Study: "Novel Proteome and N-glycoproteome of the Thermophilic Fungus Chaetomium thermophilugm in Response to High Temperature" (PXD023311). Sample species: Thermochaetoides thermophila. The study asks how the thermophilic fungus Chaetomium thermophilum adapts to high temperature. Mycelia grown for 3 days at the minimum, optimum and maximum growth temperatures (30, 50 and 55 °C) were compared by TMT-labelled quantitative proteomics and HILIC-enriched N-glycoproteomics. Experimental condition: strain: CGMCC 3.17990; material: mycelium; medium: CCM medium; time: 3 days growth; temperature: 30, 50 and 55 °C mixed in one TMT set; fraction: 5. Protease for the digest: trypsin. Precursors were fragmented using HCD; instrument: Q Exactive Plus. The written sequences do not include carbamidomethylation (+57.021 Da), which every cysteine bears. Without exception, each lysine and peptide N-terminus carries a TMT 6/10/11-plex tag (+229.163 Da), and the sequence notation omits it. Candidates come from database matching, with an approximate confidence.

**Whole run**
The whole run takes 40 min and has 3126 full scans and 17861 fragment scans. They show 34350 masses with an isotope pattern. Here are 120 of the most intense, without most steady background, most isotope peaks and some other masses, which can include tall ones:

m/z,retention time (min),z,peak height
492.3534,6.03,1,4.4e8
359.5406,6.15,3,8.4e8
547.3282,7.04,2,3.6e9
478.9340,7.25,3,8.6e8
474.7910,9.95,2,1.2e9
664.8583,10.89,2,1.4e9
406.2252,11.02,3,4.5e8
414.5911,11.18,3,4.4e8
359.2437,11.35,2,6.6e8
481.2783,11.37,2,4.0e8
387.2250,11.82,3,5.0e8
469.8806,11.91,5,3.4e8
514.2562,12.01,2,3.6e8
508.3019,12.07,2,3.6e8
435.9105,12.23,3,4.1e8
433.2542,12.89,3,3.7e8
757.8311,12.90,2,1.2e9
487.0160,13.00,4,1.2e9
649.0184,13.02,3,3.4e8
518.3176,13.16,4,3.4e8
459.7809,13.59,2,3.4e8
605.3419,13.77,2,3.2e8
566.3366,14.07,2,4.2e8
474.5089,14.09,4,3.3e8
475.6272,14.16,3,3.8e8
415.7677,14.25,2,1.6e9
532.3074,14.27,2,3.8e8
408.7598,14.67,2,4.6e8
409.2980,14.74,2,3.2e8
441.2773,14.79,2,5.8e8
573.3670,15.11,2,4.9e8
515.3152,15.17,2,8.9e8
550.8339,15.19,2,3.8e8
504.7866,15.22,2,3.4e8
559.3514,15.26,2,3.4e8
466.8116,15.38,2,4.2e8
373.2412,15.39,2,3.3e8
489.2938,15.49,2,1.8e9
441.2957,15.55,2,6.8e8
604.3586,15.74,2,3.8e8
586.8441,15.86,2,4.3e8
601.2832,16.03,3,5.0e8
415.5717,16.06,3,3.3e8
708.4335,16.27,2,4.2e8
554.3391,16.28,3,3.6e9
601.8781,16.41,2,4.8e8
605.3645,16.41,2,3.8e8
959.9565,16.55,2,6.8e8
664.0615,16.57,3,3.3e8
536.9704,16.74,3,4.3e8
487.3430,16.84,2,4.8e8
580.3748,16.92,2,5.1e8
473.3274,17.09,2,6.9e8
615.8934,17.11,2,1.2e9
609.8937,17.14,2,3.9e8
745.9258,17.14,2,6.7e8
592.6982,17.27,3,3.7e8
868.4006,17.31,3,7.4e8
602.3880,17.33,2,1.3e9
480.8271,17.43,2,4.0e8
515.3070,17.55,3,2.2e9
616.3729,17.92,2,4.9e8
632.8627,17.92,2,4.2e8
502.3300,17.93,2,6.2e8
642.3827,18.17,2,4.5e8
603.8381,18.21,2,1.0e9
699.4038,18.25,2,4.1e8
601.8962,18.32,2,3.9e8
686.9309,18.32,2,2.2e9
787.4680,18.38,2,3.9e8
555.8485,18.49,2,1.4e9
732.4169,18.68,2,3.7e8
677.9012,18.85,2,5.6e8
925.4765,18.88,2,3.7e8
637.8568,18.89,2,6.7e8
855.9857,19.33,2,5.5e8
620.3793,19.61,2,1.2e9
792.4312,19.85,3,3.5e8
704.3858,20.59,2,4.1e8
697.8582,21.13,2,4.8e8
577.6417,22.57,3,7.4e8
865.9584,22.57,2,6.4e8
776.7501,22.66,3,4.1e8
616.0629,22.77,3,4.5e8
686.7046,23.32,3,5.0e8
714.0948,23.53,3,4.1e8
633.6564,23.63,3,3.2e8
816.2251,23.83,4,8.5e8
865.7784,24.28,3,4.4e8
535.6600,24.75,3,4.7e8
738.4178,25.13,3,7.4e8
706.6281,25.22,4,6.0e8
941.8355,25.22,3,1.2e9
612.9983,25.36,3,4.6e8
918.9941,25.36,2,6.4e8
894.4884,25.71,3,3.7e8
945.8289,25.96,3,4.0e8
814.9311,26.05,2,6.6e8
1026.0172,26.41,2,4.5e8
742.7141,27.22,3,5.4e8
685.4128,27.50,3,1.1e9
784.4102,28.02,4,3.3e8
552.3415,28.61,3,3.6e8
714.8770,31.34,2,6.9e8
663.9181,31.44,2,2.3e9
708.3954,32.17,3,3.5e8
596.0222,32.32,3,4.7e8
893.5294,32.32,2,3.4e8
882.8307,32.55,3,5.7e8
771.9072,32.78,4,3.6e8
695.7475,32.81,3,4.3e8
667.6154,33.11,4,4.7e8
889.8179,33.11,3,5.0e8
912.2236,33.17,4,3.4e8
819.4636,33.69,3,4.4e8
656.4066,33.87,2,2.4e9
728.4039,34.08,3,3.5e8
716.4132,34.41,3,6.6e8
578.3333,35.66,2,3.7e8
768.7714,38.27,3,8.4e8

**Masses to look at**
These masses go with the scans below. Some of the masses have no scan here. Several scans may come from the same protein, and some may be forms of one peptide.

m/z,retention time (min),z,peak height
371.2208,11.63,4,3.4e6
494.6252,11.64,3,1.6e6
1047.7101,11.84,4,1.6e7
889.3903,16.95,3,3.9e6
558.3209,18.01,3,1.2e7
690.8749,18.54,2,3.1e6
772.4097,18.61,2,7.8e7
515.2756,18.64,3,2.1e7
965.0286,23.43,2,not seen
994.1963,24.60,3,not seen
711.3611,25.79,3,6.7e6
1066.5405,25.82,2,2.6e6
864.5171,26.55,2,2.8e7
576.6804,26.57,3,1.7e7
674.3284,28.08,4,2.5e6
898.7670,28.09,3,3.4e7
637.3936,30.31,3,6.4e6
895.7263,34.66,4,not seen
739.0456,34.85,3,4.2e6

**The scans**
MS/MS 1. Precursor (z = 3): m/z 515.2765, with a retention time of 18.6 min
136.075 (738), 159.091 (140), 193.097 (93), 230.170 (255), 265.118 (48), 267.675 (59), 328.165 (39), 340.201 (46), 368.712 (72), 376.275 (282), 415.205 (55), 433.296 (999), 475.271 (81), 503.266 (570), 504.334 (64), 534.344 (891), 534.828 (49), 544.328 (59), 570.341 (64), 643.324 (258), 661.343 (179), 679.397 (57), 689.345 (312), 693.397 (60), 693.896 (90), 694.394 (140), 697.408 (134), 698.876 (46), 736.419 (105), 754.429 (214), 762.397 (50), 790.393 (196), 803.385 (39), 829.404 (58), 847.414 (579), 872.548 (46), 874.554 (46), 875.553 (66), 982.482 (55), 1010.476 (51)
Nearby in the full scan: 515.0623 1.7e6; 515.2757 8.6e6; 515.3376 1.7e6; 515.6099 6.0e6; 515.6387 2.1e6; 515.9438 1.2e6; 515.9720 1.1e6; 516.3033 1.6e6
Matched peaks: 136.075 [imm(Y)], 159.091 [imm(W)], 230.170 [cleaved tag], 265.118 [internal-YT], 267.675 [y3 2+], 340.201 [y4-H2O 2+], 368.712 [y5-H2O 2+], 376.275 [y1], 433.296 [y2], 475.271 [a3], 503.266 [b3], 534.344 [y3], 679.397 [y4-H2O], 689.345 [b4], 697.408 [y4], 736.419 [y5-H2O], 754.429 [y5], 762.397 [a5], 790.393 [b5], 829.404 [b6-H2O], 847.414 [b6], 982.482 [a7], 1010.476 [b7]
Interpretation: SGEWTGYTGK, probability 99%
From: Glucose-6-phosphate isomerase (CTHT_0035120, G0S6P5, Chaetomium thermophilum)

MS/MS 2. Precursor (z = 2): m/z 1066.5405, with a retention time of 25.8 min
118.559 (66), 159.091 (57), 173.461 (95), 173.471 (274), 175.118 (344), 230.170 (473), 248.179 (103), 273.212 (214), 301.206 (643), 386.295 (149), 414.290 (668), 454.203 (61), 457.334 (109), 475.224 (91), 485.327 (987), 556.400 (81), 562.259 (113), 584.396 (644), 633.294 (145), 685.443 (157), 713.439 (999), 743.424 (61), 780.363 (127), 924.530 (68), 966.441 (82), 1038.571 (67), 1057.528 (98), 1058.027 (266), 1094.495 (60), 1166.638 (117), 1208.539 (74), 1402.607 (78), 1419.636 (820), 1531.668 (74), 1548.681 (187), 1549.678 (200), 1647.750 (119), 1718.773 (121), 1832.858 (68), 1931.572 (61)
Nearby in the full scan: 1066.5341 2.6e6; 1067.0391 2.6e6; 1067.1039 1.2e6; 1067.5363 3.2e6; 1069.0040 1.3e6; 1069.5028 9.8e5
Matched peaks: 159.091 [imm(W)], 175.118 [y1], 230.170 [cleaved tag], 273.212 [a1], 301.206 [b1], 386.295 [a2], 414.290 [b2], 454.203 [internal-PNNQ], 457.334 [a3], 475.224 [y5], 485.327 [b3], 556.400 [a4], 562.259 [y6], 584.396 [b4], 633.294 [y7], 685.443 [a5], 713.439 [b5], 780.363 [y8], 924.530 [b7], 966.441 [y9], 1038.571 [b8], 1057.528 [p-H2O 2+], 1058.027 [p-NH3 2+], 1094.495 [y10], 1166.638 [b9], 1208.539 [y11], 1402.607 [y13-NH3], 1419.636 [y13], 1531.668 [y14-NH3], 1548.681 [y14], 1549.678 [y14 iso1], 1647.750 [y15], 1718.773 [y16]
Interpretation: ALAVEPNNQWFASGAGDR, probability 99%
From: Pre-mRNA-splicing factor PRP46 (CTHT_0008910, G0S066, Chaetomium thermophilum)

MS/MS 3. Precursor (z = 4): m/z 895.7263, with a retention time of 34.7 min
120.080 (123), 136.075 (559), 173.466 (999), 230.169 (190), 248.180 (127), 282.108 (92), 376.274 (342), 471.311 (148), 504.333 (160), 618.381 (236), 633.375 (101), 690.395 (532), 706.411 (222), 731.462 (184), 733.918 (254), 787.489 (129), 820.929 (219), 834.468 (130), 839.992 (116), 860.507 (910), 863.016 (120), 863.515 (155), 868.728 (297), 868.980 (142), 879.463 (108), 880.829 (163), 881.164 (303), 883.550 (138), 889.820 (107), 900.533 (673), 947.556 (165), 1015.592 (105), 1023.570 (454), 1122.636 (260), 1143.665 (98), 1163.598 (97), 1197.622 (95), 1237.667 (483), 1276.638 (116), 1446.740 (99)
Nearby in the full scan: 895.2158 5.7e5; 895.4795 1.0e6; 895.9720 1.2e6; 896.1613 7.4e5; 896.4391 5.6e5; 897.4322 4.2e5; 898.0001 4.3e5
Matched peaks: 120.080 [imm(F)], 136.075 [imm(Y)], 230.169 [cleaved tag], 376.274 [y1], 471.311 [b3], 504.333 [y2], 618.381 [b4], 633.375 [y3], 690.395 [y4], 731.462 [b5], 860.507 [b6], 900.533 [y6], 1023.570 [b7], 1122.636 [b8], 1237.667 [b9], 1276.638 [y9], 1446.740 [y11]
Interpretation: GIAFLEYVDPSVSNVAIQGLNDM[+15.9949]PLGEQK picked at isotope +1, probability 95%
From: Splicing factor U2AF subunit (CTHT_0003520, G0RZM8, Chaetomium thermophilum)

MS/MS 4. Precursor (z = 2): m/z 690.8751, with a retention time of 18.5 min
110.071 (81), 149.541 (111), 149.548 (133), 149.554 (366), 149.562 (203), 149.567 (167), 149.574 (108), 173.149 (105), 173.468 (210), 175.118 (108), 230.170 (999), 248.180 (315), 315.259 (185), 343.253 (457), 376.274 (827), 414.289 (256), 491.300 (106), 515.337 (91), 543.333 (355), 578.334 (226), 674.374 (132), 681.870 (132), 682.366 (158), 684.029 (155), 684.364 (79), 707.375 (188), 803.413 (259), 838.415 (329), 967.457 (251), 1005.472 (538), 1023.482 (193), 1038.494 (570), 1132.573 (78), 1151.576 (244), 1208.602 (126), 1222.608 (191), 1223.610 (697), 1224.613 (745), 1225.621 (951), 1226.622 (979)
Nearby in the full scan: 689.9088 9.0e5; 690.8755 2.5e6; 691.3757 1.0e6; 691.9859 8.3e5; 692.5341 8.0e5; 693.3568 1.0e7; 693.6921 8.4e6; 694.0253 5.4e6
Matched peaks: 230.170 [cleaved tag], 315.259 [a1], 343.253 [b1], 376.274 [y1], 414.289 [b2], 491.300 [y2], 515.337 [a3], 543.333 [b3], 578.334 [y3], 674.374 [b4], 681.870 [p-H2O 2+], 682.366 [p-NH3 2+], 707.375 [y4], 803.413 [b5], 838.415 [y5], 967.457 [y6], 1005.472 [b7], 1038.494 [y7]
Interpretation: LAEMESDK, probability 99%
From: ABC transporter domain-containing protein (CTHT_0041040, G0SA53, Chaetomium thermophilum)

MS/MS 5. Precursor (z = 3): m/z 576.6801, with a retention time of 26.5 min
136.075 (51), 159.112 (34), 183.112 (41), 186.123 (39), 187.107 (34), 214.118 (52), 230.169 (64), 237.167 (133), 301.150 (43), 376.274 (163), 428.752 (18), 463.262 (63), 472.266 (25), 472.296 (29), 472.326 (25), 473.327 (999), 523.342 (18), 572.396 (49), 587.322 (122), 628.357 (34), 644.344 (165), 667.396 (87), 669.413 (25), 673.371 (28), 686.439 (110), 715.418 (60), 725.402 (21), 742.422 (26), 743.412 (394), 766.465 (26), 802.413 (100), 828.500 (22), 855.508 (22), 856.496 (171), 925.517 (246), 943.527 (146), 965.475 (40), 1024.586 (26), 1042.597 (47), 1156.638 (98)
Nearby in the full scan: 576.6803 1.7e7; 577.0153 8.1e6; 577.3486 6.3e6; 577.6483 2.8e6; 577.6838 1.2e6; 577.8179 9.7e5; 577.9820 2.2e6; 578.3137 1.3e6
Matched peaks: 159.112 [internal-SV-CO], 186.123 [internal-VN-CO], 187.107 [internal-SV], 214.118 [internal-VN], 230.169 [cleaved tag], 237.167 [y2 2+], 301.150 [internal-SVN], 376.274 [y1], 472.296 [b2], 473.327 [y2], 572.396 [y3], 587.322 [b3], 644.344 [b4], 669.413 [y4-NH3], 686.439 [y4], 715.418 [a5], 725.402 [b5-H2O], 743.412 [b5], 828.500 [a6], 855.508 [y6-NH3], 856.496 [b6], 925.517 [b7-H2O], 943.527 [b7], 1024.586 [b8-H2O], 1042.597 [b8], 1156.638 [b9]
Interpretation: LEN[+0.9840]GVLSVNVPK, probability 99%
From: Putative heat shock protein (CTHT_0021290, G0S8C8, Chaetomium thermophilum)

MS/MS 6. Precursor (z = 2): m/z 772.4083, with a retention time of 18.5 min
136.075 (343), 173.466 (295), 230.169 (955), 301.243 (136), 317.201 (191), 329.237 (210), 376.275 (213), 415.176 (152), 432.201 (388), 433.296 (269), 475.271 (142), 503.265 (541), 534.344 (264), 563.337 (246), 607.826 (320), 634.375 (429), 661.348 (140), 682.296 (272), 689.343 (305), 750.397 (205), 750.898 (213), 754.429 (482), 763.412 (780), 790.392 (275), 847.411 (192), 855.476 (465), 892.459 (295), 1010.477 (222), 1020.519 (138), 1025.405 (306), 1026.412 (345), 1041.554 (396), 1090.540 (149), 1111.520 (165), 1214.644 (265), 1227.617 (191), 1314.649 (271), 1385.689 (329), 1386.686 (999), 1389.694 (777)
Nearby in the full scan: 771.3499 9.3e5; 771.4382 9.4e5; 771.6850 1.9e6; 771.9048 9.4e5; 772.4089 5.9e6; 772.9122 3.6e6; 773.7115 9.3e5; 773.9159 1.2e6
Same neutral mass as scan 1, in a different charge state and at about the same time. Shared peaks include scan 1's b4, b5, b6, b7, y1, y2, y3 and y5.
Matched peaks: 136.075 [imm(Y)], 230.169 [cleaved tag], 317.201 [b1], 376.275 [y1], 433.296 [y2], 475.271 [a3], 503.265 [b3], 534.344 [y3], 661.348 [a4], 689.343 [b4], 754.429 [y5], 790.392 [b5], 847.411 [b6], 855.476 [y6], 1010.477 [b7], 1041.554 [y7], 1111.520 [b8], 1227.617 [y9]
Interpretation: SGEWTGYTGK, probability 99%
From: Glucose-6-phosphate isomerase (CTHT_0035120, G0S6P5, Chaetomium thermophilum)

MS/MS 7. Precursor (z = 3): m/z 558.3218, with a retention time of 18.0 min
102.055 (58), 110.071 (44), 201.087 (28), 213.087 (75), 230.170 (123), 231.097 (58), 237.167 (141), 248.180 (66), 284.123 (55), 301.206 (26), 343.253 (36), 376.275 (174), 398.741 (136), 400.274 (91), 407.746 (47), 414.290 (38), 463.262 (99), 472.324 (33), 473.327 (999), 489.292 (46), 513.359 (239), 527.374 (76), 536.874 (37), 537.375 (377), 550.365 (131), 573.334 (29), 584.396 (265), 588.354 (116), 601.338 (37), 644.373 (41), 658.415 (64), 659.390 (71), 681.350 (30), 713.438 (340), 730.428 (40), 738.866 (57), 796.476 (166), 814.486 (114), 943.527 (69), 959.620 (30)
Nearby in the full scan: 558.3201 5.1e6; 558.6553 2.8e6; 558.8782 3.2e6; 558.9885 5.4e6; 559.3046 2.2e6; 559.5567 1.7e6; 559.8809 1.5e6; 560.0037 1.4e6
Matched peaks: 102.055 [imm(E)], 201.087 [internal-AE], 213.087 [internal-DP], 230.170 [cleaved tag], 231.097 [internal-ET], 237.167 [y2 2+], 284.123 [internal-ADP], 301.206 [b1], 376.275 [y1], 400.274 [b2], 473.327 [y2], 513.359 [b3], 584.396 [b4], 588.354 [y3], 659.390 [y4], 713.438 [b5], 730.428 [y5], 796.476 [b6-H2O], 814.486 [b6], 943.527 [b7]
Interpretation: AVIAETEAADPK, probability 99%
From: tRNA (guanine(26)-N(2))-dimethyltransferase (CTHT_0038300, G0S8J4, Chaetomium thermophilum)

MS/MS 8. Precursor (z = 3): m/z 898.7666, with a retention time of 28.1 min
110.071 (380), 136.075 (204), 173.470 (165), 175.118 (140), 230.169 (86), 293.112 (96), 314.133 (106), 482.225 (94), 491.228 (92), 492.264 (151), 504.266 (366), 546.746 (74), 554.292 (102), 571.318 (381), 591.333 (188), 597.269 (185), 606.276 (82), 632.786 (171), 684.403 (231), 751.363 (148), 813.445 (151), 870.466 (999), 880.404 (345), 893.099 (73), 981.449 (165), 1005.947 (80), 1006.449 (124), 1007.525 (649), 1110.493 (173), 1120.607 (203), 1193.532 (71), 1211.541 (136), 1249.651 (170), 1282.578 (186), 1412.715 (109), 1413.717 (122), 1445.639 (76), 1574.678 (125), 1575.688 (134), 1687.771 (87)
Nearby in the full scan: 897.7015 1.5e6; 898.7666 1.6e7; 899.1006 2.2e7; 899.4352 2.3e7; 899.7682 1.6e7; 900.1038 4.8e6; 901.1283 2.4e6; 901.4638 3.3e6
Matched peaks: 110.071 [imm(H)], 136.075 [imm(Y)], 175.118 [y1], 230.169 [cleaved tag], 293.112 [internal-YE], 492.264 [b2], 504.266 [y9 2+], 554.292 [y5-NH3], 571.318 [y5], 591.333 [b3], 684.403 [y6], 751.363 [b4], 813.445 [y7], 870.466 [y8], 880.404 [b5], 893.099 [p-NH3 3+], 981.449 [b6], 1005.947 [b15 2+], 1006.449 [b15 2+ iso1], 1007.525 [y9], 1110.493 [b7], 1120.607 [y10], 1193.532 [b8-H2O], 1211.541 [b8], 1249.651 [y11], 1282.578 [b9], 1412.715 [y12], 1413.717 [y12 iso1], 1445.639 [b10], 1574.678 [b11], 1575.688 [b11 iso1], 1687.771 [b12]
Interpretation: FDVCETETAYELHGELPGLER, probability 99%
From: Putative heat shock protein (CTHT_0021290, G0S8C8, Chaetomium thermophilum)

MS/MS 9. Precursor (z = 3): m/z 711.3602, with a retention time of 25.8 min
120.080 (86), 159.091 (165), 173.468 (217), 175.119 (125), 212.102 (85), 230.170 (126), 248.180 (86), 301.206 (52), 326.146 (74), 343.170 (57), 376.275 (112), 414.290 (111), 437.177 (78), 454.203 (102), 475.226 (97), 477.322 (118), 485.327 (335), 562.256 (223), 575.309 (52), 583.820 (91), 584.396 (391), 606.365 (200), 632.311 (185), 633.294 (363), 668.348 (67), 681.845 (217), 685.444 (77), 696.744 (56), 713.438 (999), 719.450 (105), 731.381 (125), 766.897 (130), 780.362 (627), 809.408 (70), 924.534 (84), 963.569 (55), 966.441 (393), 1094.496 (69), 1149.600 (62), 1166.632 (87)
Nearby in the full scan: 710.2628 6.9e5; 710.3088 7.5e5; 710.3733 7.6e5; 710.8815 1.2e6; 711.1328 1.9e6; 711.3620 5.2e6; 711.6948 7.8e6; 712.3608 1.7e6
Same neutral mass as scan 2, in a different charge state and at about the same time. Recurring here: that scan's b9, y1, y5, y6, y7, y8, y9 and y10.
Matched peaks: 120.080 [imm(F)], 159.091 [imm(W)], 175.119 [y1], 212.102 [internal-PN], 230.170 [cleaved tag], 301.206 [b1], 326.146 [internal-PNN], 414.290 [b2], 454.203 [internal-PNNQ], 475.226 [y5], 485.327 [b3], 562.256 [y6], 584.396 [b4], 633.294 [y7], 685.444 [a5], 713.438 [b5], 780.362 [y8], 924.534 [b7], 966.441 [y9], 1094.496 [y10], 1149.600 [b9-NH3], 1166.632 [b9]
Interpretation: ALAVEPNNQWFASGAGDR, probability 99%
From: Pre-mRNA-splicing factor PRP46 (CTHT_0008910, G0S066, Chaetomium thermophilum)

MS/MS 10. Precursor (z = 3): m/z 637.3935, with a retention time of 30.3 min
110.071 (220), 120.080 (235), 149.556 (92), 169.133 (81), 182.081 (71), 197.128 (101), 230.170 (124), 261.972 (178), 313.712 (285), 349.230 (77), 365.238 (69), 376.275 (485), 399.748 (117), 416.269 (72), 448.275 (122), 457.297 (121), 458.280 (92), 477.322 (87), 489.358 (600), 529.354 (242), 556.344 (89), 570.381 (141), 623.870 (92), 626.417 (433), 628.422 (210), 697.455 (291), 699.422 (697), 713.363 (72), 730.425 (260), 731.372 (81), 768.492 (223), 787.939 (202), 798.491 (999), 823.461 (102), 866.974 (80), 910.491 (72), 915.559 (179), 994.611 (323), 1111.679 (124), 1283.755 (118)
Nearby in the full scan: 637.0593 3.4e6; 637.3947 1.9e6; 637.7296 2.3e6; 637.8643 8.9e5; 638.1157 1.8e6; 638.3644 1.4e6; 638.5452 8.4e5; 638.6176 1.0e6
Matched peaks: 110.071 [imm(H)], 120.080 [imm(F)], 169.133 [internal-VP-CO], 197.128 [internal-VP], 230.170 [cleaved tag], 313.712 [y3 2+], 349.230 [y4 2+], 376.275 [y1], 457.297 [b2], 458.280 [y6 2+], 489.358 [y2], 556.344 [y8 2+], 570.381 [b3], 626.417 [y3], 697.455 [y4], 699.422 [b4], 768.492 [y5], 798.491 [b5], 915.559 [y6], 994.611 [b7], 1111.679 [y8], 1283.755 [b10]
Interpretation: NLIEVPVFAAHLK picked at isotope +1, probability 99%
From: Inositol or phosphatidylinositol phosphatase-like protein (CTHT_0007930, G0RZX1, Chaetomium thermophilum)

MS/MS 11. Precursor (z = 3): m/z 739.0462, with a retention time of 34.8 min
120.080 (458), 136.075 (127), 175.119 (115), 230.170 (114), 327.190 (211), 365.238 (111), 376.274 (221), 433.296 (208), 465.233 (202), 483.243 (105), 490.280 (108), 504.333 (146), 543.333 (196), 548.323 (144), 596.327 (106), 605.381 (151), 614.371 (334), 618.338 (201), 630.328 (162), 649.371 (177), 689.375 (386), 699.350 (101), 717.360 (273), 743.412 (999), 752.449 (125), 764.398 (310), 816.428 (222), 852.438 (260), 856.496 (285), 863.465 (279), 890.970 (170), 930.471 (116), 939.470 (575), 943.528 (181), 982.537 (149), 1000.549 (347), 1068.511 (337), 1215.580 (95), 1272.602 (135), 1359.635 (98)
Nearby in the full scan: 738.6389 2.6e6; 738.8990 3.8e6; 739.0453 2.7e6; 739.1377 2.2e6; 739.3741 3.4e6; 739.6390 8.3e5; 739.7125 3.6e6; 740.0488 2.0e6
Matched peaks: 120.080 [imm(F)], 136.075 [imm(Y)], 175.119 [y1], 230.170 [cleaved tag], 490.280 [y4], 543.333 [b3], 614.371 [b4], 618.338 [y5], 689.375 [y6], 743.412 [b5], 852.438 [y7], 856.496 [b6], 939.470 [y8], 943.528 [b7], 982.537 [b8-H2O], 1000.549 [b8], 1068.511 [y9], 1215.580 [y10], 1272.602 [y11], 1359.635 [y12]
Interpretation: AELAELSGFESYAQMALR, probability 99%
From: Mitochondrial intermediate peptidase (CTHT_0053100, G0SDV2, Chaetomium thermophilum)

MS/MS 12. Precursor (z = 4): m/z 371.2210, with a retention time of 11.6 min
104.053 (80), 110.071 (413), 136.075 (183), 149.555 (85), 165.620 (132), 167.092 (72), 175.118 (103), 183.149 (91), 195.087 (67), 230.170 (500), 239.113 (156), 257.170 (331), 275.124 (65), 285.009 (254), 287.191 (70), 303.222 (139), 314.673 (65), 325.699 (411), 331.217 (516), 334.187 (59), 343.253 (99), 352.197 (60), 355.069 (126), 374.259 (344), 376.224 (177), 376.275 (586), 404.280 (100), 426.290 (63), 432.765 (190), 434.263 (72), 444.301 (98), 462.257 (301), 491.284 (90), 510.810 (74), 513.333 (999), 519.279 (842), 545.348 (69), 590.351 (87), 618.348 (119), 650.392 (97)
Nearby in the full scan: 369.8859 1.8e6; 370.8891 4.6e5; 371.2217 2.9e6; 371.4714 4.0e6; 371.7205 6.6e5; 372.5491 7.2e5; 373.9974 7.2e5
Matched peaks: 104.053 [imm(M)], 110.071 [imm(H)], 230.170 [cleaved tag], 239.113 [internal-TH], 257.170 [y2 2+], 275.124 [internal-HH], 303.222 [a1], 325.699 [y3 2+], 331.217 [b1], 334.187 [internal-LTH-H2O], 352.197 [internal-LTH], 376.224 [y4 2+], 376.275 [y1], 432.765 [y5 2+], 434.263 [a2], 462.257 [b2], 491.284 [a3], 510.810 [y7 2+], 513.333 [y2], 519.279 [b3], 590.351 [a4], 618.348 [b4], 650.392 [y3]
Interpretation: TMGVLTHHK, probability 99%
From: Pre-mRNA-splicing factor PRP46 (CTHT_0008910, G0S066, Chaetomium thermophilum)

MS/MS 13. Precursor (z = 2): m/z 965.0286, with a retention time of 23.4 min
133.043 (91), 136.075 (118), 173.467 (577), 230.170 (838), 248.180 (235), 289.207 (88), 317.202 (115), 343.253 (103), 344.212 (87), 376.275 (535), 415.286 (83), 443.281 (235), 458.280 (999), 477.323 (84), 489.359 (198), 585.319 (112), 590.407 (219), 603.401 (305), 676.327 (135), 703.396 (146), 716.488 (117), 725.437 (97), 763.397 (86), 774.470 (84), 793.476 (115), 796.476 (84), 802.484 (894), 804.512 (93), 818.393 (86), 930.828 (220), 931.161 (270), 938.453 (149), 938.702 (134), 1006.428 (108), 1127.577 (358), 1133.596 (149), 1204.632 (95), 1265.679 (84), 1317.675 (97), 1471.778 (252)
Matched peaks: 230.170 [cleaved tag], 343.253 [b1], 376.275 [y1], 458.280 [b2], 477.323 [y2], 590.407 [y3], 725.437 [b5], 796.476 [b6], 802.484 [y5], 1127.577 [b9], 1133.596 [y8], 1204.632 [y9], 1471.778 [y12]
Interpretation: LDPGLASEDPDITK, probability 99%
From: Pre-mRNA-splicing factor PRP46 (CTHT_0008910, G0S066, Chaetomium thermophilum)

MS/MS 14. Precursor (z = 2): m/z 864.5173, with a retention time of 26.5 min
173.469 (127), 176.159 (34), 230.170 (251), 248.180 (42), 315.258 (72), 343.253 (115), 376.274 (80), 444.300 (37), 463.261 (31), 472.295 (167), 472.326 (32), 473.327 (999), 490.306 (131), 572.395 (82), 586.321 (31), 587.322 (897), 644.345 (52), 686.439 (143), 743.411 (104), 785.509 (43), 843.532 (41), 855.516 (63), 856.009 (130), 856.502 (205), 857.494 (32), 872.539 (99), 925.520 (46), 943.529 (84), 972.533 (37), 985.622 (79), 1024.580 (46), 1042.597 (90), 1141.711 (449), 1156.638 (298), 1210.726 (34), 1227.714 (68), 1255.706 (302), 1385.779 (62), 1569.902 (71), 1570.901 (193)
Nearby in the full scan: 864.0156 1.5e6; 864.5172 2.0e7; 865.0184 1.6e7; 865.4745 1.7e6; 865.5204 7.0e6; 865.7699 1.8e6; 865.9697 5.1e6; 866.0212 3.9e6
Same neutral mass as scan 5, at another charge and at about the same time. The peaks in common include scan 5's b6, b7, b8, b9, y1, y2, y3 and y4.
Matched peaks: 230.170 [cleaved tag], 315.258 [a1], 343.253 [b1], 376.274 [y1], 444.300 [a2], 472.295 [b2], 473.327 [y2], 572.395 [y3], 587.322 [b3], 644.345 [b4], 686.439 [y4], 743.411 [b5], 785.509 [y5], 855.516 [p-H2O 2+], 856.009 [p-NH3 2+], 856.502 [b6], 872.539 [y6], 925.520 [b7-H2O], 943.529 [b7], 985.622 [y7], 1024.580 [b8-H2O], 1042.597 [b8], 1141.711 [y9], 1156.638 [b9], 1227.714 [a10], 1255.706 [b10], 1385.779 [y11]
Interpretation: LEN[+0.9840]GVLSVNVPK, probability 99%
From: Putative heat shock protein (CTHT_0021290, G0S8C8, Chaetomium thermophilum)

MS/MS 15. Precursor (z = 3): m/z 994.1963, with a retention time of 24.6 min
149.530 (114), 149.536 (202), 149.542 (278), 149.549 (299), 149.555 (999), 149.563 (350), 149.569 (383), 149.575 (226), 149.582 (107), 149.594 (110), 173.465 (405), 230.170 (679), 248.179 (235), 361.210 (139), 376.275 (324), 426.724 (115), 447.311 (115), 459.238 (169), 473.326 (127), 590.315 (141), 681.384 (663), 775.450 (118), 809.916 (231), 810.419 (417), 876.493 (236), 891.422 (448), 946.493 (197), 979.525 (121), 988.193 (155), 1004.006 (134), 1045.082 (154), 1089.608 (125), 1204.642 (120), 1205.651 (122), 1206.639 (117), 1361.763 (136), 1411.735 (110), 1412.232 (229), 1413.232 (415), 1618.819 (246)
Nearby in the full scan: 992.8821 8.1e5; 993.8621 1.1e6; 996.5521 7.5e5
Matched peaks: 230.170 [cleaved tag], 361.210 [b1], 376.275 [y1], 447.311 [y2], 590.315 [b3], 681.384 [b7 2+], 775.450 [y5], 809.916 [y13 2+], 810.419 [y13 2+ iso1], 876.493 [y6], 891.422 [b5], 988.193 [p-NH3 3+], 1045.082 [y15 2+], 1089.608 [y8], 1204.642 [y9], 1205.651 [y9 iso1], 1361.763 [b7], 1618.819 [y13]
Interpretation: MTQWDIKPPGYDNVTAEQAK picked at isotope +1, probability 99%
From: Splicing factor U2AF subunit (CTHT_0003520, G0RZM8, Chaetomium thermophilum)

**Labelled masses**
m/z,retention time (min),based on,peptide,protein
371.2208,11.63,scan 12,TMGVLTHHK,Pre-mRNA-splicing factor PRP46 (G0S066)
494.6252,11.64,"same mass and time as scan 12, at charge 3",TMGVLTHHK,Pre-mRNA-splicing factor PRP46 (G0S066)
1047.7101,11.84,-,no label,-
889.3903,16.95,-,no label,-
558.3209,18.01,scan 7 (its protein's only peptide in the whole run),AVIAETEAADPK,tRNA (guanine(26)-N(2))-dimethyltransferase (G0S8J4) (rests on one peptide)
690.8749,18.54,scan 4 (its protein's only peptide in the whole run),LAEMESDK,ABC transporter domain-containing protein (G0SA53) (rests on one peptide)
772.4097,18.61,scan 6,SGEWTGYTGK,Glucose-6-phosphate isomerase (G0S6P5)
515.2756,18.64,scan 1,SGEWTGYTGK,Glucose-6-phosphate isomerase (G0S6P5)
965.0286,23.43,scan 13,LDPGLASEDPDITK,Pre-mRNA-splicing factor PRP46 (G0S066)
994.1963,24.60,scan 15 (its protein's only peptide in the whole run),MTQWDIKPPGYDNVTAEQAK picked at isotope +1,Splicing factor U2AF subunit (G0RZM8) (rests on one peptide)
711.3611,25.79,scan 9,ALAVEPNNQWFASGAGDR,Pre-mRNA-splicing factor PRP46 (G0S066)
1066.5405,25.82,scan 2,ALAVEPNNQWFASGAGDR,Pre-mRNA-splicing factor PRP46 (G0S066)
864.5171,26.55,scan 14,LEN[+0.9840]GVLSVNVPK,Putative heat shock protein (G0S8C8)
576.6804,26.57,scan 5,LEN[+0.9840]GVLSVNVPK,Putative heat shock protein (G0S8C8)
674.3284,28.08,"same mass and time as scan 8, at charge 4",FDVCETETAYELHGELPGLER,Putative heat shock protein (G0S8C8)
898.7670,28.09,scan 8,FDVCETETAYELHGELPGLER,Putative heat shock protein (G0S8C8)
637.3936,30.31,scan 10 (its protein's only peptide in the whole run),NLIEVPVFAAHLK picked at isotope +1,Inositol or phosphatidylinositol phosphatase-like protein (G0RZX1) (rests on one peptide)
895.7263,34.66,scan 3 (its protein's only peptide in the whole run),GIAFLEYVDPSVSNVAIQGLNDM[+15.9949]PLGEQK picked at isotope +1,Splicing factor U2AF subunit (G0RZM8) (rests on one peptide)
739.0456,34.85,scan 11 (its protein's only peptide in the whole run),AELAELSGFESYAQMALR,Mitochondrial intermediate peptidase (G0SDV2) (rests on one peptide)

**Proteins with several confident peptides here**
- Scans 2, 9, 12 and 13: 3 peptides of Pre-mRNA-splicing factor PRP46 (CTHT_0008910, G0S066, Chaetomium thermophilum). These scans cover residues 44-57, 192-209 and 347-355 of its 496 residues.
- Scans 3 and 15: 2 peptides of Splicing factor U2AF subunit (CTHT_0003520, G0RZM8, Chaetomium thermophilum). These scans cover residues 192-211 and 419-447 of its 584 residues.
- Scans 5, 8 and 14: 2 peptides of Putative heat shock protein (CTHT_0021290, G0S8C8, Chaetomium thermophilum). These scans cover residues 70-90 and 234-245 of its 257 residues.